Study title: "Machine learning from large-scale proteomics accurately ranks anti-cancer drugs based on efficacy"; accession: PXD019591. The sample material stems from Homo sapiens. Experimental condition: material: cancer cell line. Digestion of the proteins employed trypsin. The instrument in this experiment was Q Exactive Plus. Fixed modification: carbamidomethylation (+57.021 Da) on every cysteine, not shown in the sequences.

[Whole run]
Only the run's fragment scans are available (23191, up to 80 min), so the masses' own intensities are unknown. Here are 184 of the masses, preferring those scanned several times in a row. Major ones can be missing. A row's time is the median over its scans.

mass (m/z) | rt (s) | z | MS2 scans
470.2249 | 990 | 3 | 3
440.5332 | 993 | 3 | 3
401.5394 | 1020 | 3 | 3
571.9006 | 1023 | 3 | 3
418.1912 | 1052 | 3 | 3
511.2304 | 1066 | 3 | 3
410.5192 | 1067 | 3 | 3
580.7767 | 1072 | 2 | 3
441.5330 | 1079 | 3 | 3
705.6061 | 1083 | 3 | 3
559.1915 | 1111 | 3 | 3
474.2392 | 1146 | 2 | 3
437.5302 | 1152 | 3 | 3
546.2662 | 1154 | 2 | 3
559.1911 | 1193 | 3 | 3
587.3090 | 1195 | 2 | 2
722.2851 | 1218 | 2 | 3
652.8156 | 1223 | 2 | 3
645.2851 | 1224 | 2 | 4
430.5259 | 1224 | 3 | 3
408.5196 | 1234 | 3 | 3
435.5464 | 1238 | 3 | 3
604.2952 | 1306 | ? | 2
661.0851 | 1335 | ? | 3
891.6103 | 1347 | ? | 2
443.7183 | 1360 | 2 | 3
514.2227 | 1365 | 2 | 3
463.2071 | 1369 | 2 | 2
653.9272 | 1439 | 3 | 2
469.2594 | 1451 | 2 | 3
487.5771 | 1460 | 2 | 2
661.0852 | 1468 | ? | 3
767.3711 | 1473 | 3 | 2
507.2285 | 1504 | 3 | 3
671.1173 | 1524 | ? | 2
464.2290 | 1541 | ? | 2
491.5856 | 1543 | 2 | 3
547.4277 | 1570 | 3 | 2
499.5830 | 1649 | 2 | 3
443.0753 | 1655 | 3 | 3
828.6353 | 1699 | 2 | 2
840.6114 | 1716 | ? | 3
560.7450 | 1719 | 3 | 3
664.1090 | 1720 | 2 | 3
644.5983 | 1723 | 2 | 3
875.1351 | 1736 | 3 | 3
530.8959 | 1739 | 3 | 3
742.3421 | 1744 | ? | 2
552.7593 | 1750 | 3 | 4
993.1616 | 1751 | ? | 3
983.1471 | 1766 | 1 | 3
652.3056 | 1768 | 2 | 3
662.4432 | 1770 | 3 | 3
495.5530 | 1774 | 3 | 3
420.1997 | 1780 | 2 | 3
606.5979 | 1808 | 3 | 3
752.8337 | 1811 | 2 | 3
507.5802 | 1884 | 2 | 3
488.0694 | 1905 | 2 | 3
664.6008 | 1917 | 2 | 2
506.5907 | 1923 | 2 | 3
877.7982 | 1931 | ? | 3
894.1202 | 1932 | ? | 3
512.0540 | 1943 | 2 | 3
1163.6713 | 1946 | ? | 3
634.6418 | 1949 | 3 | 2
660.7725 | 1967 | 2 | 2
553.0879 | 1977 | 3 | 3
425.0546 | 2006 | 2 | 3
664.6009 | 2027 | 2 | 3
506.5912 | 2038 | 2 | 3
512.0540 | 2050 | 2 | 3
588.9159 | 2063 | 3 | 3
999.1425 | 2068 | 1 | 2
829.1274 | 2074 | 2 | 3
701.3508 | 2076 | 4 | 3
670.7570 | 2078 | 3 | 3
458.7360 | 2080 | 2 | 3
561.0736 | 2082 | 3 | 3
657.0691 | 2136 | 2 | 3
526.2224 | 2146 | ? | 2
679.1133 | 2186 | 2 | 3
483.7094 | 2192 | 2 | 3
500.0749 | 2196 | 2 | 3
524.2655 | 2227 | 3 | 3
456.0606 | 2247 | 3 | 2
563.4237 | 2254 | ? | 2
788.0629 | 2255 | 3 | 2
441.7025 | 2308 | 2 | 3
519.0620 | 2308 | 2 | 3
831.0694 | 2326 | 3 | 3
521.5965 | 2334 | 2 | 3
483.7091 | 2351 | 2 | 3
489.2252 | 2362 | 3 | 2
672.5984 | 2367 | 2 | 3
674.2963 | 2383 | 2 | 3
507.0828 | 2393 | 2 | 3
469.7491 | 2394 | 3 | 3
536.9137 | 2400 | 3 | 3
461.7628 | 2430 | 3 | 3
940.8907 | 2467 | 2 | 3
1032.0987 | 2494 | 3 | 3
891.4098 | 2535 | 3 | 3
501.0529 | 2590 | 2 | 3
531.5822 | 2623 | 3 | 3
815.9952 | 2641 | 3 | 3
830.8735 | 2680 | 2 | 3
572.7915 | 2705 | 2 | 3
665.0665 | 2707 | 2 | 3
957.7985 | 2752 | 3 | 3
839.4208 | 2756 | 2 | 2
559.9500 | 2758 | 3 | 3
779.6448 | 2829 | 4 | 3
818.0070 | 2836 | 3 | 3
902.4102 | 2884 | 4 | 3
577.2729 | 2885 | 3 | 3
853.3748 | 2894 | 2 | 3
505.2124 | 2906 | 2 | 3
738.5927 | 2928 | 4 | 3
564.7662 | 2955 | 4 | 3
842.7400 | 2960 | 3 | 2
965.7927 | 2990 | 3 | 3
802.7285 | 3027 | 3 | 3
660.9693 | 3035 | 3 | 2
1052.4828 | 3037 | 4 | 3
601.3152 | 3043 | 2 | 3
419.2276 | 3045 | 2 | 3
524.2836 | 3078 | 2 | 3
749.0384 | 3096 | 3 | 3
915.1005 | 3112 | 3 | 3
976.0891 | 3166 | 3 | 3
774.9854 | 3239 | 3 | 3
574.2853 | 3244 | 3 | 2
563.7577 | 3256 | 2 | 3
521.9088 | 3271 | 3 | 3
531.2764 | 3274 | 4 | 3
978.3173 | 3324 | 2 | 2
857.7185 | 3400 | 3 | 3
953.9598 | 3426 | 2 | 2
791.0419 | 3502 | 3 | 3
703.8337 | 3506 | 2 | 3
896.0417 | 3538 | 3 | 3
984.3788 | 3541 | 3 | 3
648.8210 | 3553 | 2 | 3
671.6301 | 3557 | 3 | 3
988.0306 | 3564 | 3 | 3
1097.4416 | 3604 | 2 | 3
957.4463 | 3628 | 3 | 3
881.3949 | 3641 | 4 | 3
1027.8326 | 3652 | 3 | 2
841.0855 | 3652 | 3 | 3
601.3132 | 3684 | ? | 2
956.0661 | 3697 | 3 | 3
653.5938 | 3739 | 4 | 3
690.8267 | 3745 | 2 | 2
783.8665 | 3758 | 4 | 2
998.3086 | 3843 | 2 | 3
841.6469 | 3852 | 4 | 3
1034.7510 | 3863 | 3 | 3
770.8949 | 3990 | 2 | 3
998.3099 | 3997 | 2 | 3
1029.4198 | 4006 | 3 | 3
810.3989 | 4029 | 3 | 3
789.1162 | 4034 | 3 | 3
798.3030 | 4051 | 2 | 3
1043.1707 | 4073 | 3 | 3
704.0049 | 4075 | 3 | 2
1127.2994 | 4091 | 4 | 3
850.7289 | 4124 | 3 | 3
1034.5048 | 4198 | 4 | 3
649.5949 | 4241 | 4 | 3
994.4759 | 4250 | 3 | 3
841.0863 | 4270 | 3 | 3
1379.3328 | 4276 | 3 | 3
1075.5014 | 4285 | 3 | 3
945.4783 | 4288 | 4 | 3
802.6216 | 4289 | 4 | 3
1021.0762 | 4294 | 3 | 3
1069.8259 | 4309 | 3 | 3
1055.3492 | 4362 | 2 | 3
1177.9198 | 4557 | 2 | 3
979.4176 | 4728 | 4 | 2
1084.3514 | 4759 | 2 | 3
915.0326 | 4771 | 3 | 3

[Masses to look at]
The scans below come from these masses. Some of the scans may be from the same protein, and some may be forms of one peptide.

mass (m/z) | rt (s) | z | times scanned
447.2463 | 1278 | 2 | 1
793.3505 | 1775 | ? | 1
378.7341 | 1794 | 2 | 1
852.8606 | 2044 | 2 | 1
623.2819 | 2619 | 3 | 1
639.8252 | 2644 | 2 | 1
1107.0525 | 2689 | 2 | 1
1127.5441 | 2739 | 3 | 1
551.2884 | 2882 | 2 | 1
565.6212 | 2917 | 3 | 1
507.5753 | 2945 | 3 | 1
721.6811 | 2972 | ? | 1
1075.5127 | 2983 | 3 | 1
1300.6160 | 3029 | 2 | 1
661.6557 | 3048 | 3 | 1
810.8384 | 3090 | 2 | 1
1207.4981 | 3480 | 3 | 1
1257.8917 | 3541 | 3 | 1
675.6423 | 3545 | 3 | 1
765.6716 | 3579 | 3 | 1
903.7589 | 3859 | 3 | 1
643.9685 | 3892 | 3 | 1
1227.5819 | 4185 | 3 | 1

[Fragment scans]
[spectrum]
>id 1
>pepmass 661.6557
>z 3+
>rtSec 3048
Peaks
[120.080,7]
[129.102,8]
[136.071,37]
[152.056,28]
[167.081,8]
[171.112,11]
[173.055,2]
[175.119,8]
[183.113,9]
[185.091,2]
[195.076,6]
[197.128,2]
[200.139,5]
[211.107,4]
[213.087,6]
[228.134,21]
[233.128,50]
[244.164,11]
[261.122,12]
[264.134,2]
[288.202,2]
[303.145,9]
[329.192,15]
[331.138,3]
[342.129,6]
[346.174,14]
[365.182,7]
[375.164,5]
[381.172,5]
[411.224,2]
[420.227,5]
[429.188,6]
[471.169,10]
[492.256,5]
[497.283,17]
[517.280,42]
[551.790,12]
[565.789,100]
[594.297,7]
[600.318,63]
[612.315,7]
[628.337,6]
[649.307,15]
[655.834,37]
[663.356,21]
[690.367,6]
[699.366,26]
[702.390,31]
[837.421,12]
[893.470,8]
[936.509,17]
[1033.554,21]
Identified fragments:
175.119 → y1
329.192 → y3
492.256 → y4
702.390 → y6
420.227 → y7++
936.509 → y8
1033.554 → y9
517.280 → y9++
649.307 → y11++
228.134 → b2
551.790 → y10-H3PO4++
600.318 → y11-H3PO4++
699.366 → y13-H3PO4++
211.107 → b2-NH3
200.139 → a2
375.164 → int(NPY)
Candidates, best first:
  LNPYPTPS[Phospho]PPHPLYPGR, 0.99

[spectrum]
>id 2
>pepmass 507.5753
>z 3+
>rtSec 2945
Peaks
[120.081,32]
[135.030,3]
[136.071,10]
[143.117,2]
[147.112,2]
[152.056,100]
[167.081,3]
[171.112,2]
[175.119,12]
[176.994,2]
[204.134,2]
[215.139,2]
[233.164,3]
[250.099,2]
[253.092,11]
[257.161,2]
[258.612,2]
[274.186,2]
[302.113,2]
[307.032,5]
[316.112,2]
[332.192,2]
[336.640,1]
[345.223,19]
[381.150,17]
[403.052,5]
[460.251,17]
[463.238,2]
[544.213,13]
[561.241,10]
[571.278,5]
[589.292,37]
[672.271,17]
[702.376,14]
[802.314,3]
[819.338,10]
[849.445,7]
Identified fragments:
175.119 → y1
274.186 → y2
345.223 → y3
460.251 → y4
589.292 → y5
702.376 → y6
849.445 → y7
253.092 → b2
381.150 → b3
544.213 → b4
672.271 → b5
336.640 → b5++
819.338 → b6
257.161 → y2-NH3
571.278 → y5-H2O
802.314 → b6-NH3
143.117 → int(AV-CO)
171.112 → int(AV)
316.112 → int(EDA)
120.081 → imm(F)
Candidates, best first:
  DHQYQFLEDAVR, 0.99

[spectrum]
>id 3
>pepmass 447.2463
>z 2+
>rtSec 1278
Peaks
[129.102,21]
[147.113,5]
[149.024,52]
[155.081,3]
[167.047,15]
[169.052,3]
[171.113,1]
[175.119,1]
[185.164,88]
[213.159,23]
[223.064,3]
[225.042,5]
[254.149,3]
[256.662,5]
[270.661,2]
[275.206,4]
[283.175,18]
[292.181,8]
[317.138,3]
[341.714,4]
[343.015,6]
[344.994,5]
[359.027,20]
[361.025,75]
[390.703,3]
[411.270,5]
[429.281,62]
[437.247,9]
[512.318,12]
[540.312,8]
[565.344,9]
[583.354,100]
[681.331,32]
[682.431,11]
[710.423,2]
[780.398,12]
Identified fragments:
147.113 → y1
275.206 → y2
429.281 → y4
681.331 → y6
780.398 → y7
390.703 → y7++
213.159 → b2
129.102 → y1-H2O
411.270 → y4-H2O
512.318 → y5-H3PO4
256.662 → y5-H3PO4++
583.354 → y6-H3PO4
292.181 → y6-H3PO4++
341.714 → y7-H3PO4++
185.164 → a2
155.081 → int(PG)
171.113 → int(VA)
283.175 → int(PGK)
Candidates, best first:
  LVAT[Phospho]PGKK, 0.99

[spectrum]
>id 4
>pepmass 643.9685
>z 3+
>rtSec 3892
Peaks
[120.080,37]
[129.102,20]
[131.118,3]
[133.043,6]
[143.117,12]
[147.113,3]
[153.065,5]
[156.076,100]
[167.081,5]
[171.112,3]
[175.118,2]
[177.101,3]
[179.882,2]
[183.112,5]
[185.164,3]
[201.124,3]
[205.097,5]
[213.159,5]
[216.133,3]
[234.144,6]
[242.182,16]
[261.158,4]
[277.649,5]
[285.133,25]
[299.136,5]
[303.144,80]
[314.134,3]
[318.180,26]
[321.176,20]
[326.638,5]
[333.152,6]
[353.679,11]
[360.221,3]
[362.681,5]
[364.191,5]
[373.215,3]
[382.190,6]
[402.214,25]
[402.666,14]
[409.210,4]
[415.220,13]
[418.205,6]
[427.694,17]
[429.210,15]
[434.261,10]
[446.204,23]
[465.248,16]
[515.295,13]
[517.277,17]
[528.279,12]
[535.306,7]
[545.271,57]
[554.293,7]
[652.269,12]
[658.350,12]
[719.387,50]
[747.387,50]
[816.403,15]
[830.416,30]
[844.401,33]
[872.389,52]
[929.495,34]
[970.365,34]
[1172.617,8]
Identified fragments:
156.076 → y1
303.144 → y2
402.214 → y3
515.295 → y4
719.387 → y6
242.182 → b2
205.097 → b3++
652.269 → b5
326.638 → b5++
970.365 → b8
285.133 → y2-H2O
830.416 → y7-NH3
554.293 → b5-H3PO4
277.649 → b5-H3PO4++
872.389 → b8-H3PO4
143.117 → int(GL-CO)
171.112 → int(GL)
185.164 → int(LV-CO)
213.159 → int(LV)
261.158 → int(FL)
318.180 → int(GFL)
333.152 → int(QGF)
120.080 → imm(F)
133.043 → imm(C(cam))
Candidates, best first:
  KLS[Phospho]DQCTGLQGFLVFH, 0.99

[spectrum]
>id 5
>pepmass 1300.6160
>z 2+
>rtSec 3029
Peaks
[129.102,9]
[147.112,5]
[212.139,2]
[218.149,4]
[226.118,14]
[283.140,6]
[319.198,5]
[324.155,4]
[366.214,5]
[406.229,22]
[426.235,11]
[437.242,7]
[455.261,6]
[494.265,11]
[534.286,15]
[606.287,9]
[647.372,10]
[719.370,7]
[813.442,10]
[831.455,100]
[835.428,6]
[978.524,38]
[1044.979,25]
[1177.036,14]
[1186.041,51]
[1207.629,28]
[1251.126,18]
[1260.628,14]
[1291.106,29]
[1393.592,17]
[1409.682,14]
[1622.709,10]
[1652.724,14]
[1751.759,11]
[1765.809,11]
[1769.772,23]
Identified fragments:
147.112 → y1
218.149 → y2
319.198 → y3
406.229 → y4
534.286 → y5
647.372 → y6
831.455 → y8
978.524 → y9
1207.629 → y11
1409.682 → y13
1652.724 → y14
1765.809 → y15
1044.979 → y18++
1186.041 → y21++
455.261 → b4
835.428 → b8
1393.592 → b12
1622.709 → b14
1769.772 → b15
129.102 → y1-H2O
813.442 → y8-H2O
1177.036 → y21-H2O++
212.139 → b2-H2O
1751.759 → b15-H2O
226.118 → int(PQ)
283.140 → int(PQG)
324.155 → int(PPE)
426.235 → int(PSLQ)
437.242 → int(PPEI)
606.287 → int(PQGPPE)
Candidates, best first:
  KTPQGPPEIY[Phospho]SDTQFPSLQSTAK, 0.99

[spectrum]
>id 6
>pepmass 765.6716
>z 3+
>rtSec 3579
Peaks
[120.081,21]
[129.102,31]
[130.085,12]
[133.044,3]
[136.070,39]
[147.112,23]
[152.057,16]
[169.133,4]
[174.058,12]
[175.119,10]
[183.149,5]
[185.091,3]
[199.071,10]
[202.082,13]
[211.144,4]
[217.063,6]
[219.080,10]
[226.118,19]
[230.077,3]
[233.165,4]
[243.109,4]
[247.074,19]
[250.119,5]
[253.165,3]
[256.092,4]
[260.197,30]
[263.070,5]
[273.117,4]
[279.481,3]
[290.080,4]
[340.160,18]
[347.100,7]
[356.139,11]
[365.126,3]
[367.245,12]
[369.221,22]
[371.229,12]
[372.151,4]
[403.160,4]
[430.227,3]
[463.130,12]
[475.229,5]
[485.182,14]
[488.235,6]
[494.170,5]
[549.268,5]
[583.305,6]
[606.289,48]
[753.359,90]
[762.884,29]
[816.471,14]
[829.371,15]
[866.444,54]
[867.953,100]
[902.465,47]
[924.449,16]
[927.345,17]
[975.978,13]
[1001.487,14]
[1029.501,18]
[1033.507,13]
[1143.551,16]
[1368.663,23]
Identified fragments:
147.112 → y1
260.197 → y2
549.268 → y4
606.289 → y5
753.359 → y6
866.444 → y7
1029.501 → y8
1143.551 → y9
1368.663 → y11
762.884 → y12++
867.953 → y14++
247.074 → b2
927.345 → b7
129.102 → y1-H2O
130.085 → y1-NH3
371.229 → y3-H2O
902.465 → y15-H3PO4++
975.978 → y16-H3PO4++
463.130 → b4-H3PO4
829.371 → b7-H3PO4
219.080 → a2
183.149 → int(PL-CO)
211.144 → int(PL)
226.118 → int(PQ)
243.109 → int(QN)
263.070 → int(DM[Oxidation])
290.080 → int(CE)
340.160 → int(PQN)
347.100 → int(GCE)
365.126 → int(FGC)
367.245 → int(PLR)
494.170 → int(FGCE)
120.081 → imm(F)
133.044 → imm(C(cam))
Candidates, best first:
  MDM[Oxidation]S[Phospho]PLRPQNYLFGCELK, 0.95

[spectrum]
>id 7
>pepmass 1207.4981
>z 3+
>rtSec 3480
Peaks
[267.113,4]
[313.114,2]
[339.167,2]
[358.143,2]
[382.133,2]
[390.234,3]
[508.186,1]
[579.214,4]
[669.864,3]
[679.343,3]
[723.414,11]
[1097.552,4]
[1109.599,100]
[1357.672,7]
Identified fragments:
390.234 → y4
723.414 → y7
1097.552 → y11
1357.672 → y13
679.343 → y13++
313.114 → b4
382.133 → b5-H3PO4
358.143 → int(PME)
Candidates, best first:
  [Gln->pyro-Glu]-QGSGS[Phospho]SQPMEVQEGYGFGSGDDPYSSAEPHVSGVK, 0.25
  [Gln->pyro-Glu]-QGSGSSQPMEVQEGYGFGS[Phospho]GDDPYSSAEPHVSGVK, 0.15
  [Gln->pyro-Glu]-QGSGSS[Phospho]QPMEVQEGYGFGSGDDPYSSAEPHVSGVK, 0.10
  [Gln->pyro-Glu]-QGSGSSQPMEVQEGY[Phospho]GFGSGDDPYSSAEPHVSGVK, 0.10
  other, 0.40

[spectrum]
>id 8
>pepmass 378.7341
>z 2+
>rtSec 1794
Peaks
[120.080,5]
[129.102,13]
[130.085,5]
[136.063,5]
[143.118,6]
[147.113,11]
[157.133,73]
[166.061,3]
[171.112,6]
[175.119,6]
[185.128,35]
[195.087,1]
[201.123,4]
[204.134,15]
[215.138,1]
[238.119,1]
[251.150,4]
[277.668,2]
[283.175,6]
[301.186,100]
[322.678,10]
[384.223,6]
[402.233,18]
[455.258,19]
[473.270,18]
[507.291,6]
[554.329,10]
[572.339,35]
Identified fragments:
147.113 → y1
204.134 → y2
301.186 → y3
402.233 → y4
473.270 → y5
572.339 → y6
185.128 → b2
129.102 → y1-H2O
130.085 → y1-NH3
283.175 → y3-H2O
384.223 → y4-H2O
455.258 → y5-H2O
554.329 → y6-H2O
277.668 → y6-H2O++
157.133 → a2
143.118 → int(VA-CO)
171.112 → int(VA)
Candidates, best first:
  ALVATPGK, 0.99

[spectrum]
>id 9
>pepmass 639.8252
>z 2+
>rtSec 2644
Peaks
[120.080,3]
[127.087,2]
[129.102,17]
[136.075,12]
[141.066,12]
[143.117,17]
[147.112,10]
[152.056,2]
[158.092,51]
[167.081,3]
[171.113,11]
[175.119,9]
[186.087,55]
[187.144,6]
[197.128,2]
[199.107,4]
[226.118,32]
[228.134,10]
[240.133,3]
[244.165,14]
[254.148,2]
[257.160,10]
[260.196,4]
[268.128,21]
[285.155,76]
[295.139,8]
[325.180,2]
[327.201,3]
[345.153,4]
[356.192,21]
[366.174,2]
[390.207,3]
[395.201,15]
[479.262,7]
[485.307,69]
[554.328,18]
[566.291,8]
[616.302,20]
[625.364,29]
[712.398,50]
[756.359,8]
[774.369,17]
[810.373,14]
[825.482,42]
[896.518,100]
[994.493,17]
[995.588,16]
Identified fragments:
147.112 → y1
260.196 → y2
485.307 → y4
810.373 → y7
994.493 → y9
186.087 → b2
285.155 → b3
356.192 → b4
129.102 → y1-H2O
554.328 → y5-H3PO4
625.364 → y6-H3PO4
712.398 → y7-H3PO4
825.482 → y8-H3PO4
896.518 → y9-H3PO4
995.588 → y10-H3PO4
268.128 → b3-NH3
158.092 → a2
257.160 → a3
143.117 → int(AV-CO)
171.113 → int(AV)
226.118 → int(PQ)
Candidates, best first:
  NAVALSAS[Phospho]PQLK, 0.98

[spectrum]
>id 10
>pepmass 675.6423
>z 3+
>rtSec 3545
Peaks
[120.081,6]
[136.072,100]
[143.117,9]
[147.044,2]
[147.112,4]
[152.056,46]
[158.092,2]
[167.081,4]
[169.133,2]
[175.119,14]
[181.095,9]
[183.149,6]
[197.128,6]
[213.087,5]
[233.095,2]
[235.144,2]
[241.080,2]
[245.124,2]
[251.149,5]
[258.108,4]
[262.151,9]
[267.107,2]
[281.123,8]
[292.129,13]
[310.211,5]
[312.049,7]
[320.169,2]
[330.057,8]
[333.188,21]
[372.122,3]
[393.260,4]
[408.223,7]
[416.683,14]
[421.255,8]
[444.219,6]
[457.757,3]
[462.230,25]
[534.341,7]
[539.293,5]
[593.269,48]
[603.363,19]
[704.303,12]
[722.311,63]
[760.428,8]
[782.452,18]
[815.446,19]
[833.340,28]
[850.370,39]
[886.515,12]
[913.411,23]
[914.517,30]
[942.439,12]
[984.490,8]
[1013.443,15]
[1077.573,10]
Identified fragments:
175.119 → y1
262.151 → y2
333.188 → y3
462.230 → y4
593.269 → y5
722.311 → y6
850.370 → y7
1013.443 → y8
421.255 → b4
534.341 → b5
913.411 → b8
158.092 → y1-NH3
245.124 → y2-NH3
444.219 → y4-H2O
704.303 → y6-H2O
833.340 → y7-NH3
416.683 → y7-H2O++
603.363 → b6-H3PO4
815.446 → b8-H3PO4
408.223 → b8-H3PO4++
457.757 → b9-H3PO4++
1077.573 → b10-H3PO4
539.293 → b10-H3PO4++
143.117 → a2
393.260 → a4
213.087 → int(PD)
251.149 → int(LH)
258.108 → int(QE)
292.129 → int(YQ)
Candidates, best first:
  GILHLS[Phospho]PDVYQEMEASR, 0.99

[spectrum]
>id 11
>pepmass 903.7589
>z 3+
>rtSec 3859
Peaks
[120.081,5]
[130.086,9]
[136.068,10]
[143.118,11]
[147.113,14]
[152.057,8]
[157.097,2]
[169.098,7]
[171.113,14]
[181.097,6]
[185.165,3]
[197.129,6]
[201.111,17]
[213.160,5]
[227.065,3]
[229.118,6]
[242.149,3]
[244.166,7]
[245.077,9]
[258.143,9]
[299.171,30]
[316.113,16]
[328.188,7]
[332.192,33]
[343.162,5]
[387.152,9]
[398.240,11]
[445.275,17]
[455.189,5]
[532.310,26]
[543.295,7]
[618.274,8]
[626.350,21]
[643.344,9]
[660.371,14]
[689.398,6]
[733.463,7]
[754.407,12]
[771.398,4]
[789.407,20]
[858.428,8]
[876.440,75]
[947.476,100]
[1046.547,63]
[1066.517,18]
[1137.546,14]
Identified fragments:
147.113 → y1
332.192 → y3
445.275 → y4
532.310 → y5
660.371 → y6
789.407 → y7
876.440 → y8
947.476 → y9
1046.547 → y10
171.113 → b2
299.171 → b3
398.240 → b4
626.350 → b6
754.407 → b7
130.086 → y1-NH3
258.143 → y2-NH3
643.344 → y6-NH3
771.398 → y7-H2O
858.428 → y8-H2O
1066.517 → b11-H3PO4
1137.546 → b12-H3PO4
143.118 → a2
185.165 → int(IV-CO)
213.160 → int(IV)
227.065 → int(ED-H2O)
229.118 → int(DL)
242.149 → int(LQ)
245.077 → int(ED)
316.113 → int(AED)
328.188 → int(VDL)
343.162 → int(QVD)
387.152 → int(AAED)
Candidates, best first:
  GLQVDLQS[Phospho]DGAAAEDIVASEQSLGQK, 0.99

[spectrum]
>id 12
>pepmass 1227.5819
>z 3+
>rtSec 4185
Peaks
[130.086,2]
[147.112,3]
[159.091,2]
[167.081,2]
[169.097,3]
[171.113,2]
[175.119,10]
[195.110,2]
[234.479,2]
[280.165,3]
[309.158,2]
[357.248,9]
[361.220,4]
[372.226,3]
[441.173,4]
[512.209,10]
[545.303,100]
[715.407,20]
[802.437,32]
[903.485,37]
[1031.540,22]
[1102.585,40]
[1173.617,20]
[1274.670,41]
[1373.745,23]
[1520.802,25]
Identified fragments: no ion series assigned
Candidates, best first: no reliable match

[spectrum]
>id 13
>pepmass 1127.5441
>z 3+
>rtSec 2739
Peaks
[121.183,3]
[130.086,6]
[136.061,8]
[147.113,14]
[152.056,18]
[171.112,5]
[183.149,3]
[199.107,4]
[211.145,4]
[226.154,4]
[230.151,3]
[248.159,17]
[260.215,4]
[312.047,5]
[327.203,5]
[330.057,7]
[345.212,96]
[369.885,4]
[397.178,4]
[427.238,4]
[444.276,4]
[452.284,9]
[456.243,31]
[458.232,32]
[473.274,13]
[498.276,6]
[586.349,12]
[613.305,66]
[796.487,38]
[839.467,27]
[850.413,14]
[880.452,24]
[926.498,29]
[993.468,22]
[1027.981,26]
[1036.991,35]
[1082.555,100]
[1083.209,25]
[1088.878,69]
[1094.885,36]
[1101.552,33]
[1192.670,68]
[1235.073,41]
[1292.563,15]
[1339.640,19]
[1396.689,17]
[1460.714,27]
Identified fragments:
147.113 → y1
248.159 → y2
345.212 → y3
473.274 → y4
586.349 → y5
796.487 → y7
1192.670 → y12
880.452 → y18++
427.238 → b5
498.276 → b6
613.305 → b7
839.467 → b9
926.498 → b10
130.086 → y1-NH3
230.151 → y2-H2O
327.203 → y3-H2O
456.243 → y4-NH3
1082.555 → b12-H3PO4
1094.885 → parent-H3PO4+++
171.112 → int(PT-CO)
183.149 → int(PL-CO)
199.107 → int(PT)
211.145 → int(PL)
397.178 → int(PGGGQ)
452.284 → int(QPLL)
Candidates, best first:
  RGAAAADLLSSS[Phospho]PESQHGGTQSPGGGQPLLQPTK, 0.50
  RGAAAADLLSSSPESQHGGTQS[Phospho]PGGGQPLLQPTK, 0.15
  RGAAAADLLSS[Phospho]SPESQHGGTQSPGGGQPLLQPTK, 0.10
  RGAAAADLLSSSPES[Phospho]QHGGTQSPGGGQPLLQPTK, 0.05
  other, 0.20

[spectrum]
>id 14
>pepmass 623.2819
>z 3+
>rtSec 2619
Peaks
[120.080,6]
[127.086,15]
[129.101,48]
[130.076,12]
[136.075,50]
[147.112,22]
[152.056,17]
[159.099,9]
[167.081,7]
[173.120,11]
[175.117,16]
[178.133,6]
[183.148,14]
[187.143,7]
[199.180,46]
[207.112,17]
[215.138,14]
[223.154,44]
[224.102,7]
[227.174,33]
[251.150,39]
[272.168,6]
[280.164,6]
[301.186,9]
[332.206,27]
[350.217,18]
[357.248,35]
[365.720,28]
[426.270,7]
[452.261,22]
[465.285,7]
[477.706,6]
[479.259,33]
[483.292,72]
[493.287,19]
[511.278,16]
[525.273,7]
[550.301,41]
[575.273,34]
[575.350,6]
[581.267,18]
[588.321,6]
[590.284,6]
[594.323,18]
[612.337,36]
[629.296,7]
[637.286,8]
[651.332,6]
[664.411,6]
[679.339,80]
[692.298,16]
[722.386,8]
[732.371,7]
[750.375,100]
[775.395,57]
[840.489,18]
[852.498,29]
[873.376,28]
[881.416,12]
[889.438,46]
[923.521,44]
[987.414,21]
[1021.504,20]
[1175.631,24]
Identified fragments:
147.112 → y1
357.248 → y3
581.267 → y5
873.376 → y7
987.414 → y8
251.150 → b2
350.217 → b3
479.259 → b4
550.301 → b5
679.339 → b6
750.375 → b7
881.416 → b8
129.101 → y1-H2O
426.270 → y4-H3PO4
483.292 → y5-H3PO4
612.337 → y6-H3PO4
692.298 → y6-H2O
775.395 → y7-H3PO4
889.438 → y8-H3PO4
332.206 → b3-H2O
732.371 → b7-H2O
223.154 → a2
136.075 → imm(Y)
Candidates, best first:
  HIVEAEAMNYEGS[Phospho]PIK, 0.99

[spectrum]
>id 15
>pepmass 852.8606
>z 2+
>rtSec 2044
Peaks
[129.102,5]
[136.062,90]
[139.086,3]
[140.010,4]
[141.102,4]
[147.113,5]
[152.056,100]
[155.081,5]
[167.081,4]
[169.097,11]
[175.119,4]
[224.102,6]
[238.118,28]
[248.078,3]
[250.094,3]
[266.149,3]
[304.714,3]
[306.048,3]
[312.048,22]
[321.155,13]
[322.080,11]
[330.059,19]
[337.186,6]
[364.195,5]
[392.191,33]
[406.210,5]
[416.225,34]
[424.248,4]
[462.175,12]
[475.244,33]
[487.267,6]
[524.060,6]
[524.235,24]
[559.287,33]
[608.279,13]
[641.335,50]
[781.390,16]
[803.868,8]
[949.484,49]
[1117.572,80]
Identified fragments:
175.119 → y1
416.225 → y4
641.335 → y6
524.235 → y10++
608.279 → y12++
155.081 → b2
322.080 → b3
781.390 → y8-H3PO4
949.484 → y10-H3PO4
475.244 → y10-H3PO4++
1117.572 → y12-H3PO4
559.287 → y12-H3PO4++
224.102 → b3-H3PO4
321.155 → b4-H3PO4
392.191 → b5-H3PO4
803.868 → parent-H3PO4++
141.102 → int(PA-CO)
169.097 → int(PA)
266.149 → int(PAP)
337.186 → int(PAPA)
Candidates, best first:
  GPS[Phospho]PAPAPAAS[Phospho]PQPGSR, 0.99

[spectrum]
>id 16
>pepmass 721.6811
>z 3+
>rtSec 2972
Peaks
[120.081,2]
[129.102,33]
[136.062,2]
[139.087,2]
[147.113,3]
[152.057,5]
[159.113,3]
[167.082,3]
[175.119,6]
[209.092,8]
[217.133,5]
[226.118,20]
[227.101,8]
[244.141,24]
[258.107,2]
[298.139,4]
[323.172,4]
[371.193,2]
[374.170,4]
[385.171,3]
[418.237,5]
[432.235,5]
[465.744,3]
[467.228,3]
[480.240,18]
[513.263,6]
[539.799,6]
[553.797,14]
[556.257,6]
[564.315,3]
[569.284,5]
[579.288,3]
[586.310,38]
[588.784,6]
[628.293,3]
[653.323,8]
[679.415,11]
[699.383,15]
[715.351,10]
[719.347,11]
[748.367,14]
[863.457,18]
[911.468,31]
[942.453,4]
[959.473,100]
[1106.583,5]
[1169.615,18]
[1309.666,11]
Identified fragments:
175.119 → y1
586.310 → y4
715.351 → y5
959.473 → y7
480.240 → y7++
1169.615 → y9
628.293 → b6
569.284 → y4-NH3
942.453 → y7-NH3
1309.666 → y11-H3PO4
911.468 → y16-H3PO4++
226.118 → b2-H2O
227.101 → b2-NH3
323.172 → b3-H2O
1106.583 → b11-H3PO4
553.797 → b11-H3PO4++
298.139 → int(PEA)
374.170 → int(PFE)
385.171 → int(PEAS)
513.263 → int(PEASK)
120.081 → imm(F)
Candidates, best first:
  KDPEASKAS[Phospho]PLPFEPWQR, 0.90

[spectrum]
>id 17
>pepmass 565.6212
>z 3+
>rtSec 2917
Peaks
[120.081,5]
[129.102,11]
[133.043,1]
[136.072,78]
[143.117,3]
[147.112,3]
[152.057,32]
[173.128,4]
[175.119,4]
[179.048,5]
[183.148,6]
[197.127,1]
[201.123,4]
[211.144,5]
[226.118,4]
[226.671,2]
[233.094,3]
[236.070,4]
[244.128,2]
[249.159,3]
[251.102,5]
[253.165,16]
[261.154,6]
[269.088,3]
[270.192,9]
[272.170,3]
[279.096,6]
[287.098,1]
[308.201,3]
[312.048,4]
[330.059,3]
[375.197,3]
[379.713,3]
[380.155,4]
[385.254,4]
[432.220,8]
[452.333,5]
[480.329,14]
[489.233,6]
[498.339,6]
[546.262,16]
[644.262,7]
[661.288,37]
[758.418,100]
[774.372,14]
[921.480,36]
Identified fragments:
147.112 → y1
261.154 → y2
375.197 → y3
432.220 → y4
546.262 → y5
661.288 → y6
774.372 → y7
270.192 → b2
480.329 → b4
758.418 → b6
379.713 → b6++
921.480 → b7
129.102 → y1-H2O
244.128 → y2-NH3
644.262 → y6-NH3
253.165 → b2-NH3
175.119 → b3-H2O++
452.333 → a4
183.148 → int(PI-CO)
211.144 → int(PI)
251.102 → int(YD-CO)
279.096 → int(YD)
287.098 → int(DNG)
489.233 → int(PIYD)
Candidates, best first:
  LRPIYDYLDNGNNK, 0.99

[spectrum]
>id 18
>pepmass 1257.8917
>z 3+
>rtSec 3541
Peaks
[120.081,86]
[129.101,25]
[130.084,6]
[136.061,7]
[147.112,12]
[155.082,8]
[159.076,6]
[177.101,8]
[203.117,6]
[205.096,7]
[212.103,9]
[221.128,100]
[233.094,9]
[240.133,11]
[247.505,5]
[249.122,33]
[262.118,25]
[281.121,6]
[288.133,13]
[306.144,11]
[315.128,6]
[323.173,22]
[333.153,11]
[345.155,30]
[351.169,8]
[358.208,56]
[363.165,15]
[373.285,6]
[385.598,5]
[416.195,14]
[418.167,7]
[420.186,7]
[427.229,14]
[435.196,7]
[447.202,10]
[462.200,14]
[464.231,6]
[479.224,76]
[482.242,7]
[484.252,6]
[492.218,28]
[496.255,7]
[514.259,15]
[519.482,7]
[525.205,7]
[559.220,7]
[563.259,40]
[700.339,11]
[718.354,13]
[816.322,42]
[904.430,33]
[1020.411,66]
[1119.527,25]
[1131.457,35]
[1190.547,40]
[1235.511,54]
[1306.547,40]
Identified fragments:
147.112 → y1
358.208 → y3
525.205 → y4
816.322 → y7
1020.411 → y9
1235.511 → y11
1306.547 → y12
249.122 → b2
306.144 → b3
363.165 → b4
129.101 → y1-H2O
130.084 → y1-NH3
427.229 → y4-H3PO4
514.259 → y5-H3PO4
718.354 → y7-H3PO4
1131.457 → y10-NH3
288.133 → b3-H2O
345.155 → b4-H2O
492.218 → b5-H2O
563.259 → b6-H2O
221.128 → a2
159.076 → int(AS)
177.101 → int(FG-CO)
205.096 → int(FG)
212.103 → int(PN)
262.118 → int(FGG)
315.128 → int(GEQ)
333.153 → int(QGF)
420.186 → int(SQGF)
462.200 → int(FGEQ)
120.081 → imm(F)
Candidates, best first:
  TFGGFASSSFGEQKPTGTFSSGGGSVASQGFGFSS[Phospho]PNK, 0.90

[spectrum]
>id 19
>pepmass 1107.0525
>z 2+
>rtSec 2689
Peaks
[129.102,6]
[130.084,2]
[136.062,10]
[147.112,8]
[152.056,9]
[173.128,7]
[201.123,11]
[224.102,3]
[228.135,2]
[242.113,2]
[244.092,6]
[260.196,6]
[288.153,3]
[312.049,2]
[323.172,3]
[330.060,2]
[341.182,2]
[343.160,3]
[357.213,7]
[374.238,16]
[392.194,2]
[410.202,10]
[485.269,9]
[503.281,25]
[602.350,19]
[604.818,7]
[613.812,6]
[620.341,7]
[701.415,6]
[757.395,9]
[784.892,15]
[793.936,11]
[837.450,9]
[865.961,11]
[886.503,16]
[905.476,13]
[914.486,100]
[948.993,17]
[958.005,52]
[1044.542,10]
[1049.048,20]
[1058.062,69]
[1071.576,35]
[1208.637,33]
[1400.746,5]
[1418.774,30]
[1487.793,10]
Identified fragments:
147.112 → y1
260.196 → y2
374.238 → y3
503.281 → y4
602.350 → y5
701.415 → y6
886.503 → y8
1071.576 → y10
1208.637 → y11
604.818 → y11++
1418.774 → y13
201.123 → b2
288.153 → b3
129.102 → y1-H2O
130.084 → y1-NH3
357.213 → y3-NH3
485.269 → y4-H2O
1400.746 → y13-H2O
1487.793 → y14-H3PO4
793.936 → y15-H3PO4++
837.450 → y16-H3PO4++
865.961 → y17-H3PO4++
914.486 → y18-H3PO4++
958.005 → y19-H3PO4++
1044.542 → b11-H3PO4
757.395 → b16-H3PO4++
173.128 → a2
1058.062 → parent-H3PO4++
224.102 → int(SPG-H2O)
228.135 → int(QV)
242.113 → int(SPG)
244.092 → int(EN)
341.182 → int(VSPG)
343.160 → int(VEN)
Candidates, best first:
  TVSPGSVS[Phospho]PIHGQGQVVENLK, 0.98

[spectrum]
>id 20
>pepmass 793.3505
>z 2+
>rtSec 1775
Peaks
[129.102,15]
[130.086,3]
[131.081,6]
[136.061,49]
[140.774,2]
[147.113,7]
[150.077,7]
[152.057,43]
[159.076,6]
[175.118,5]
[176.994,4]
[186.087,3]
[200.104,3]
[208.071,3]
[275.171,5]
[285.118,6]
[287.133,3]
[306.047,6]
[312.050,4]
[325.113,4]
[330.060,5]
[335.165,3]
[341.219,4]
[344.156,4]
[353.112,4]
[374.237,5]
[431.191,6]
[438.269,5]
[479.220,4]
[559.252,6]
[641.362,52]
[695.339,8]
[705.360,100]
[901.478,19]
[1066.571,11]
Identified fragments:
147.113 → y1
275.171 → y2
374.237 → y3
705.360 → y6
901.478 → y8
159.076 → b2
287.133 → b3
344.156 → b4
431.191 → b5
129.102 → y1-H2O
130.086 → y1-NH3
641.362 → y6-CH4SO
131.081 → a2
559.252 → int(PSM[Oxidation]VQ)
Candidates, best first:
  SAQGSSS[Phospho]PVPSM[Oxidation]VQK, 0.65
  SAQGSS[Phospho]SPVPSM[Oxidation]VQK, 0.30

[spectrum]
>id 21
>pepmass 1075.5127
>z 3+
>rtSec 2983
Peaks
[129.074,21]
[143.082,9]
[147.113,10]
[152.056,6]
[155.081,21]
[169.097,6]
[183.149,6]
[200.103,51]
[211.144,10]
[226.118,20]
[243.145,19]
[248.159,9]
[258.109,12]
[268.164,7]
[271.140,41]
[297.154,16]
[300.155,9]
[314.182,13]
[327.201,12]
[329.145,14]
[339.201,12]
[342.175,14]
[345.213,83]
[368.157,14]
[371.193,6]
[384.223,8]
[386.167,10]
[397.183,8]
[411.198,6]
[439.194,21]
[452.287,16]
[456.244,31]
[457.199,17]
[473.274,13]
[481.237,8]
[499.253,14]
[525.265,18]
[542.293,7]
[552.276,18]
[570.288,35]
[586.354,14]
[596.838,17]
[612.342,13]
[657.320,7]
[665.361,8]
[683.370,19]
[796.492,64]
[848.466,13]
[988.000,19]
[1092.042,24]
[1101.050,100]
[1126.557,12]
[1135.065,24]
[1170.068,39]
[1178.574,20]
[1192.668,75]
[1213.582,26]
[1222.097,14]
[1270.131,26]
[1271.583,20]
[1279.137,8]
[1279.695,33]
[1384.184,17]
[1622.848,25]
Identified fragments:
147.113 → y1
248.159 → y2
345.213 → y3
473.274 → y4
586.354 → y5
796.492 → y7
1192.668 → y12
596.838 → y12++
1279.695 → y13
1622.848 → y17
988.000 → y20++
1101.050 → y22++
1271.583 → y25++
200.103 → b3
271.140 → b4
342.175 → b5
457.199 → b6
570.288 → b7
683.370 → b8
327.201 → y3-H2O
456.244 → y4-NH3
1092.042 → y22-H2O++
1279.137 → y26-H3PO4++
439.194 → b6-H2O
552.276 → b7-H2O
665.361 → b8-H2O
243.145 → a4
314.182 → a5
542.293 → a7
143.082 → int(AA)
155.081 → int(PG)
183.149 → int(PL-CO)
211.144 → int(PL)
226.118 → int(QP)
258.109 → int(AAD)
300.155 → int(ADL)
329.145 → int(AAAD)
339.201 → int(QPL)
371.193 → int(AADL)
397.183 → int(PGGGQ)
452.287 → int(QPLL)
Candidates, best first:
  GAAAADLLSSS[Phospho]PESQHGGTQSPGGGQPLLQPTK, 0.75
  GAAAADLLSS[Phospho]SPESQHGGTQSPGGGQPLLQPTK, 0.15
  GAAAADLLS[Phospho]SSPESQHGGTQSPGGGQPLLQPTK, 0.05

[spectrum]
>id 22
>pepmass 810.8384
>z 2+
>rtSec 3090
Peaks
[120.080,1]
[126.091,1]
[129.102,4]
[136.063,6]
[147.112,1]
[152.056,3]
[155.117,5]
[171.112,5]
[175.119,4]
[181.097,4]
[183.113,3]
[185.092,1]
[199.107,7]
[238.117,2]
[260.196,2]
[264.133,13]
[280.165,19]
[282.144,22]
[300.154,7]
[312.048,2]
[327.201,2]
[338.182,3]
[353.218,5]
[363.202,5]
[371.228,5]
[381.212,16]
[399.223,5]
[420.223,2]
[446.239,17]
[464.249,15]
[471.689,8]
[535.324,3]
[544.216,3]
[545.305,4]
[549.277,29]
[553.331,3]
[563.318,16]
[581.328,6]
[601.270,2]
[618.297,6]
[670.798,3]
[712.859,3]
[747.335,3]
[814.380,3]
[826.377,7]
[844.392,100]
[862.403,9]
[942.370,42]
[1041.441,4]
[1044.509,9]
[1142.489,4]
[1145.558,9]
Identified fragments:
175.119 → y1
338.182 → y2
549.277 → y4
942.370 → y7
471.689 → y7++
1041.441 → y8
1142.489 → y9
670.798 → y11++
618.297 → y5-H3PO4
747.335 → y6-H3PO4
844.392 → y7-H3PO4
1044.509 → y9-H3PO4
1145.558 → y10-H3PO4
183.113 → b2-H3PO4
280.165 → b3-H3PO4
381.212 → b4-H3PO4
581.328 → b6-H3PO4
171.112 → int(PT-CO)
181.097 → int(PT-H2O)
199.107 → int(PT)
282.144 → int(PTT-H2O)
300.154 → int(PTT)
399.223 → int(PTTV)
Candidates, best first:
  S[Phospho]LPTTVPES[Phospho]PNYR, 0.99

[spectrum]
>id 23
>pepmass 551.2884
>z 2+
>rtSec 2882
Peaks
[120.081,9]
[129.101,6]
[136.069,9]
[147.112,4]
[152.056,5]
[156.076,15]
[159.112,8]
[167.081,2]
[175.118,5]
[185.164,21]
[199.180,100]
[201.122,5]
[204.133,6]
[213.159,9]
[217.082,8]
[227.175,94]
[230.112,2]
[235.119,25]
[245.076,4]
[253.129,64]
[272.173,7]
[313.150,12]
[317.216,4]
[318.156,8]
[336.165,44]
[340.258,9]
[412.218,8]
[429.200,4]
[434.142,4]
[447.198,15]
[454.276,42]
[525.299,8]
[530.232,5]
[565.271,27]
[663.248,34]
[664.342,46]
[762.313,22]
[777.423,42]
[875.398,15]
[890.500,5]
Identified fragments:
156.076 → y1
253.129 → y2
434.142 → y3
663.248 → y5
762.313 → y6
875.398 → y7
227.175 → b2
340.258 → b3
235.119 → y2-H2O
336.165 → y3-H3PO4
565.271 → y5-H3PO4
664.342 → y6-H3PO4
777.423 → y7-H3PO4
429.200 → y7-H2O++
890.500 → y8-H3PO4
199.180 → a2
185.164 → int(IV-CO)
201.122 → int(VT)
213.159 → int(IV)
230.112 → int(TQ)
Candidates, best first:
  ILIVTQT[Phospho]PH, 0.99

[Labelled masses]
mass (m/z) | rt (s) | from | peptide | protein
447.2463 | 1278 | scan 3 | LVAT[Phospho]PGKK | NCL
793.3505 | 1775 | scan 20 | SAQGSSS[Phospho]PVPSM[Oxidation]VQK (site uncertain) | NUP214
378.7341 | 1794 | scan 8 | ALVATPGK | NCL
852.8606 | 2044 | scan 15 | GPS[Phospho]PAPAPAAS[Phospho]PQPGSR | ZFPM1
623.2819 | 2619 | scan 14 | HIVEAEAMNYEGS[Phospho]PIK | NPM1
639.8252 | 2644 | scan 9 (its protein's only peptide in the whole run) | NAVALSAS[Phospho]PQLK | TOPBP1 (rests on one peptide)
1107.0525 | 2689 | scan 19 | TVSPGSVS[Phospho]PIHGQGQVVENLK | ITSN2
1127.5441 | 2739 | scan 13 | RGAAAADLLSSS[Phospho]PESQHGGTQSPGGGQPLLQPTK (site uncertain) | PTPN23
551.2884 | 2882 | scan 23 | ILIVTQT[Phospho]PH | LARP1
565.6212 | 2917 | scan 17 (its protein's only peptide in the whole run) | LRPIYDYLDNGNNK | NAA25 (rests on one peptide)
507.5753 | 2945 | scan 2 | DHQYQFLEDAVR | TRIM28
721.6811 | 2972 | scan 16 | KDPEASKAS[Phospho]PLPFEPWQR | FAM117A
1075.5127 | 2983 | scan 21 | GAAAADLLSSS[Phospho]PESQHGGTQSPGGGQPLLQPTK (site uncertain) | PTPN23
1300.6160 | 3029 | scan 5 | KTPQGPPEIY[Phospho]SDTQFPSLQSTAK | CDV3
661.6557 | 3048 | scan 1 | LNPYPTPS[Phospho]PPHPLYPGR | TJAP1
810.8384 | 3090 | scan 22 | S[Phospho]LPTTVPES[Phospho]PNYR | LARP1
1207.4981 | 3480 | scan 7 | [Gln->pyro-Glu]-QGSGS[Phospho]SQPMEVQEGYGFGSGDDPYSSAEPHVSGVK (only a guess) | TRIM28, if the peptide is right
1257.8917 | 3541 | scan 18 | TFGGFASSSFGEQKPTGTFSSGGGSVASQGFGFSS[Phospho]PNK | NUP214
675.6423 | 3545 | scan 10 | GILHLS[Phospho]PDVYQEMEASR | STAU2
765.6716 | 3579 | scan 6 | MDM[Oxidation]S[Phospho]PLRPQNYLFGCELK | NPM1
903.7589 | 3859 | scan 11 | GLQVDLQS[Phospho]DGAAAEDIVASEQSLGQK | MCM4
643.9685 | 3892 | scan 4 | KLS[Phospho]DQCTGLQGFLVFH | TUBA4A
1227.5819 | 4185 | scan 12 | unknown | -

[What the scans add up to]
- Scans 3 and 8: 2 peptides of Nucleolin (NCL, P19338). These scans cover residues 117-125 of its 710 residues.
- Scans 6 and 14: 2 peptides of Nucleophosmin (NPM1, P06748). These scans cover residues 7-24 and 58-73 of its 294 residues.
- Scans 13 and 21: 2 peptides of Tyrosine-protein phosphatase non-receptor type 23 (PTPN23, Q9H3S7). These scans cover residues 1112-1145 of its 1636 residues.
- Scans 18 and 20: 2 peptides of Nuclear pore complex protein Nup214 (NUP214, P35658). These scans cover residues 651-665 and 1929-1966 of its 2090 residues.
- Scans 22 and 23: 2 peptides of La-related protein 1 (LARP1, Q6PKG0). These scans cover residues 643-651 and 766-778 of its 1096 residues.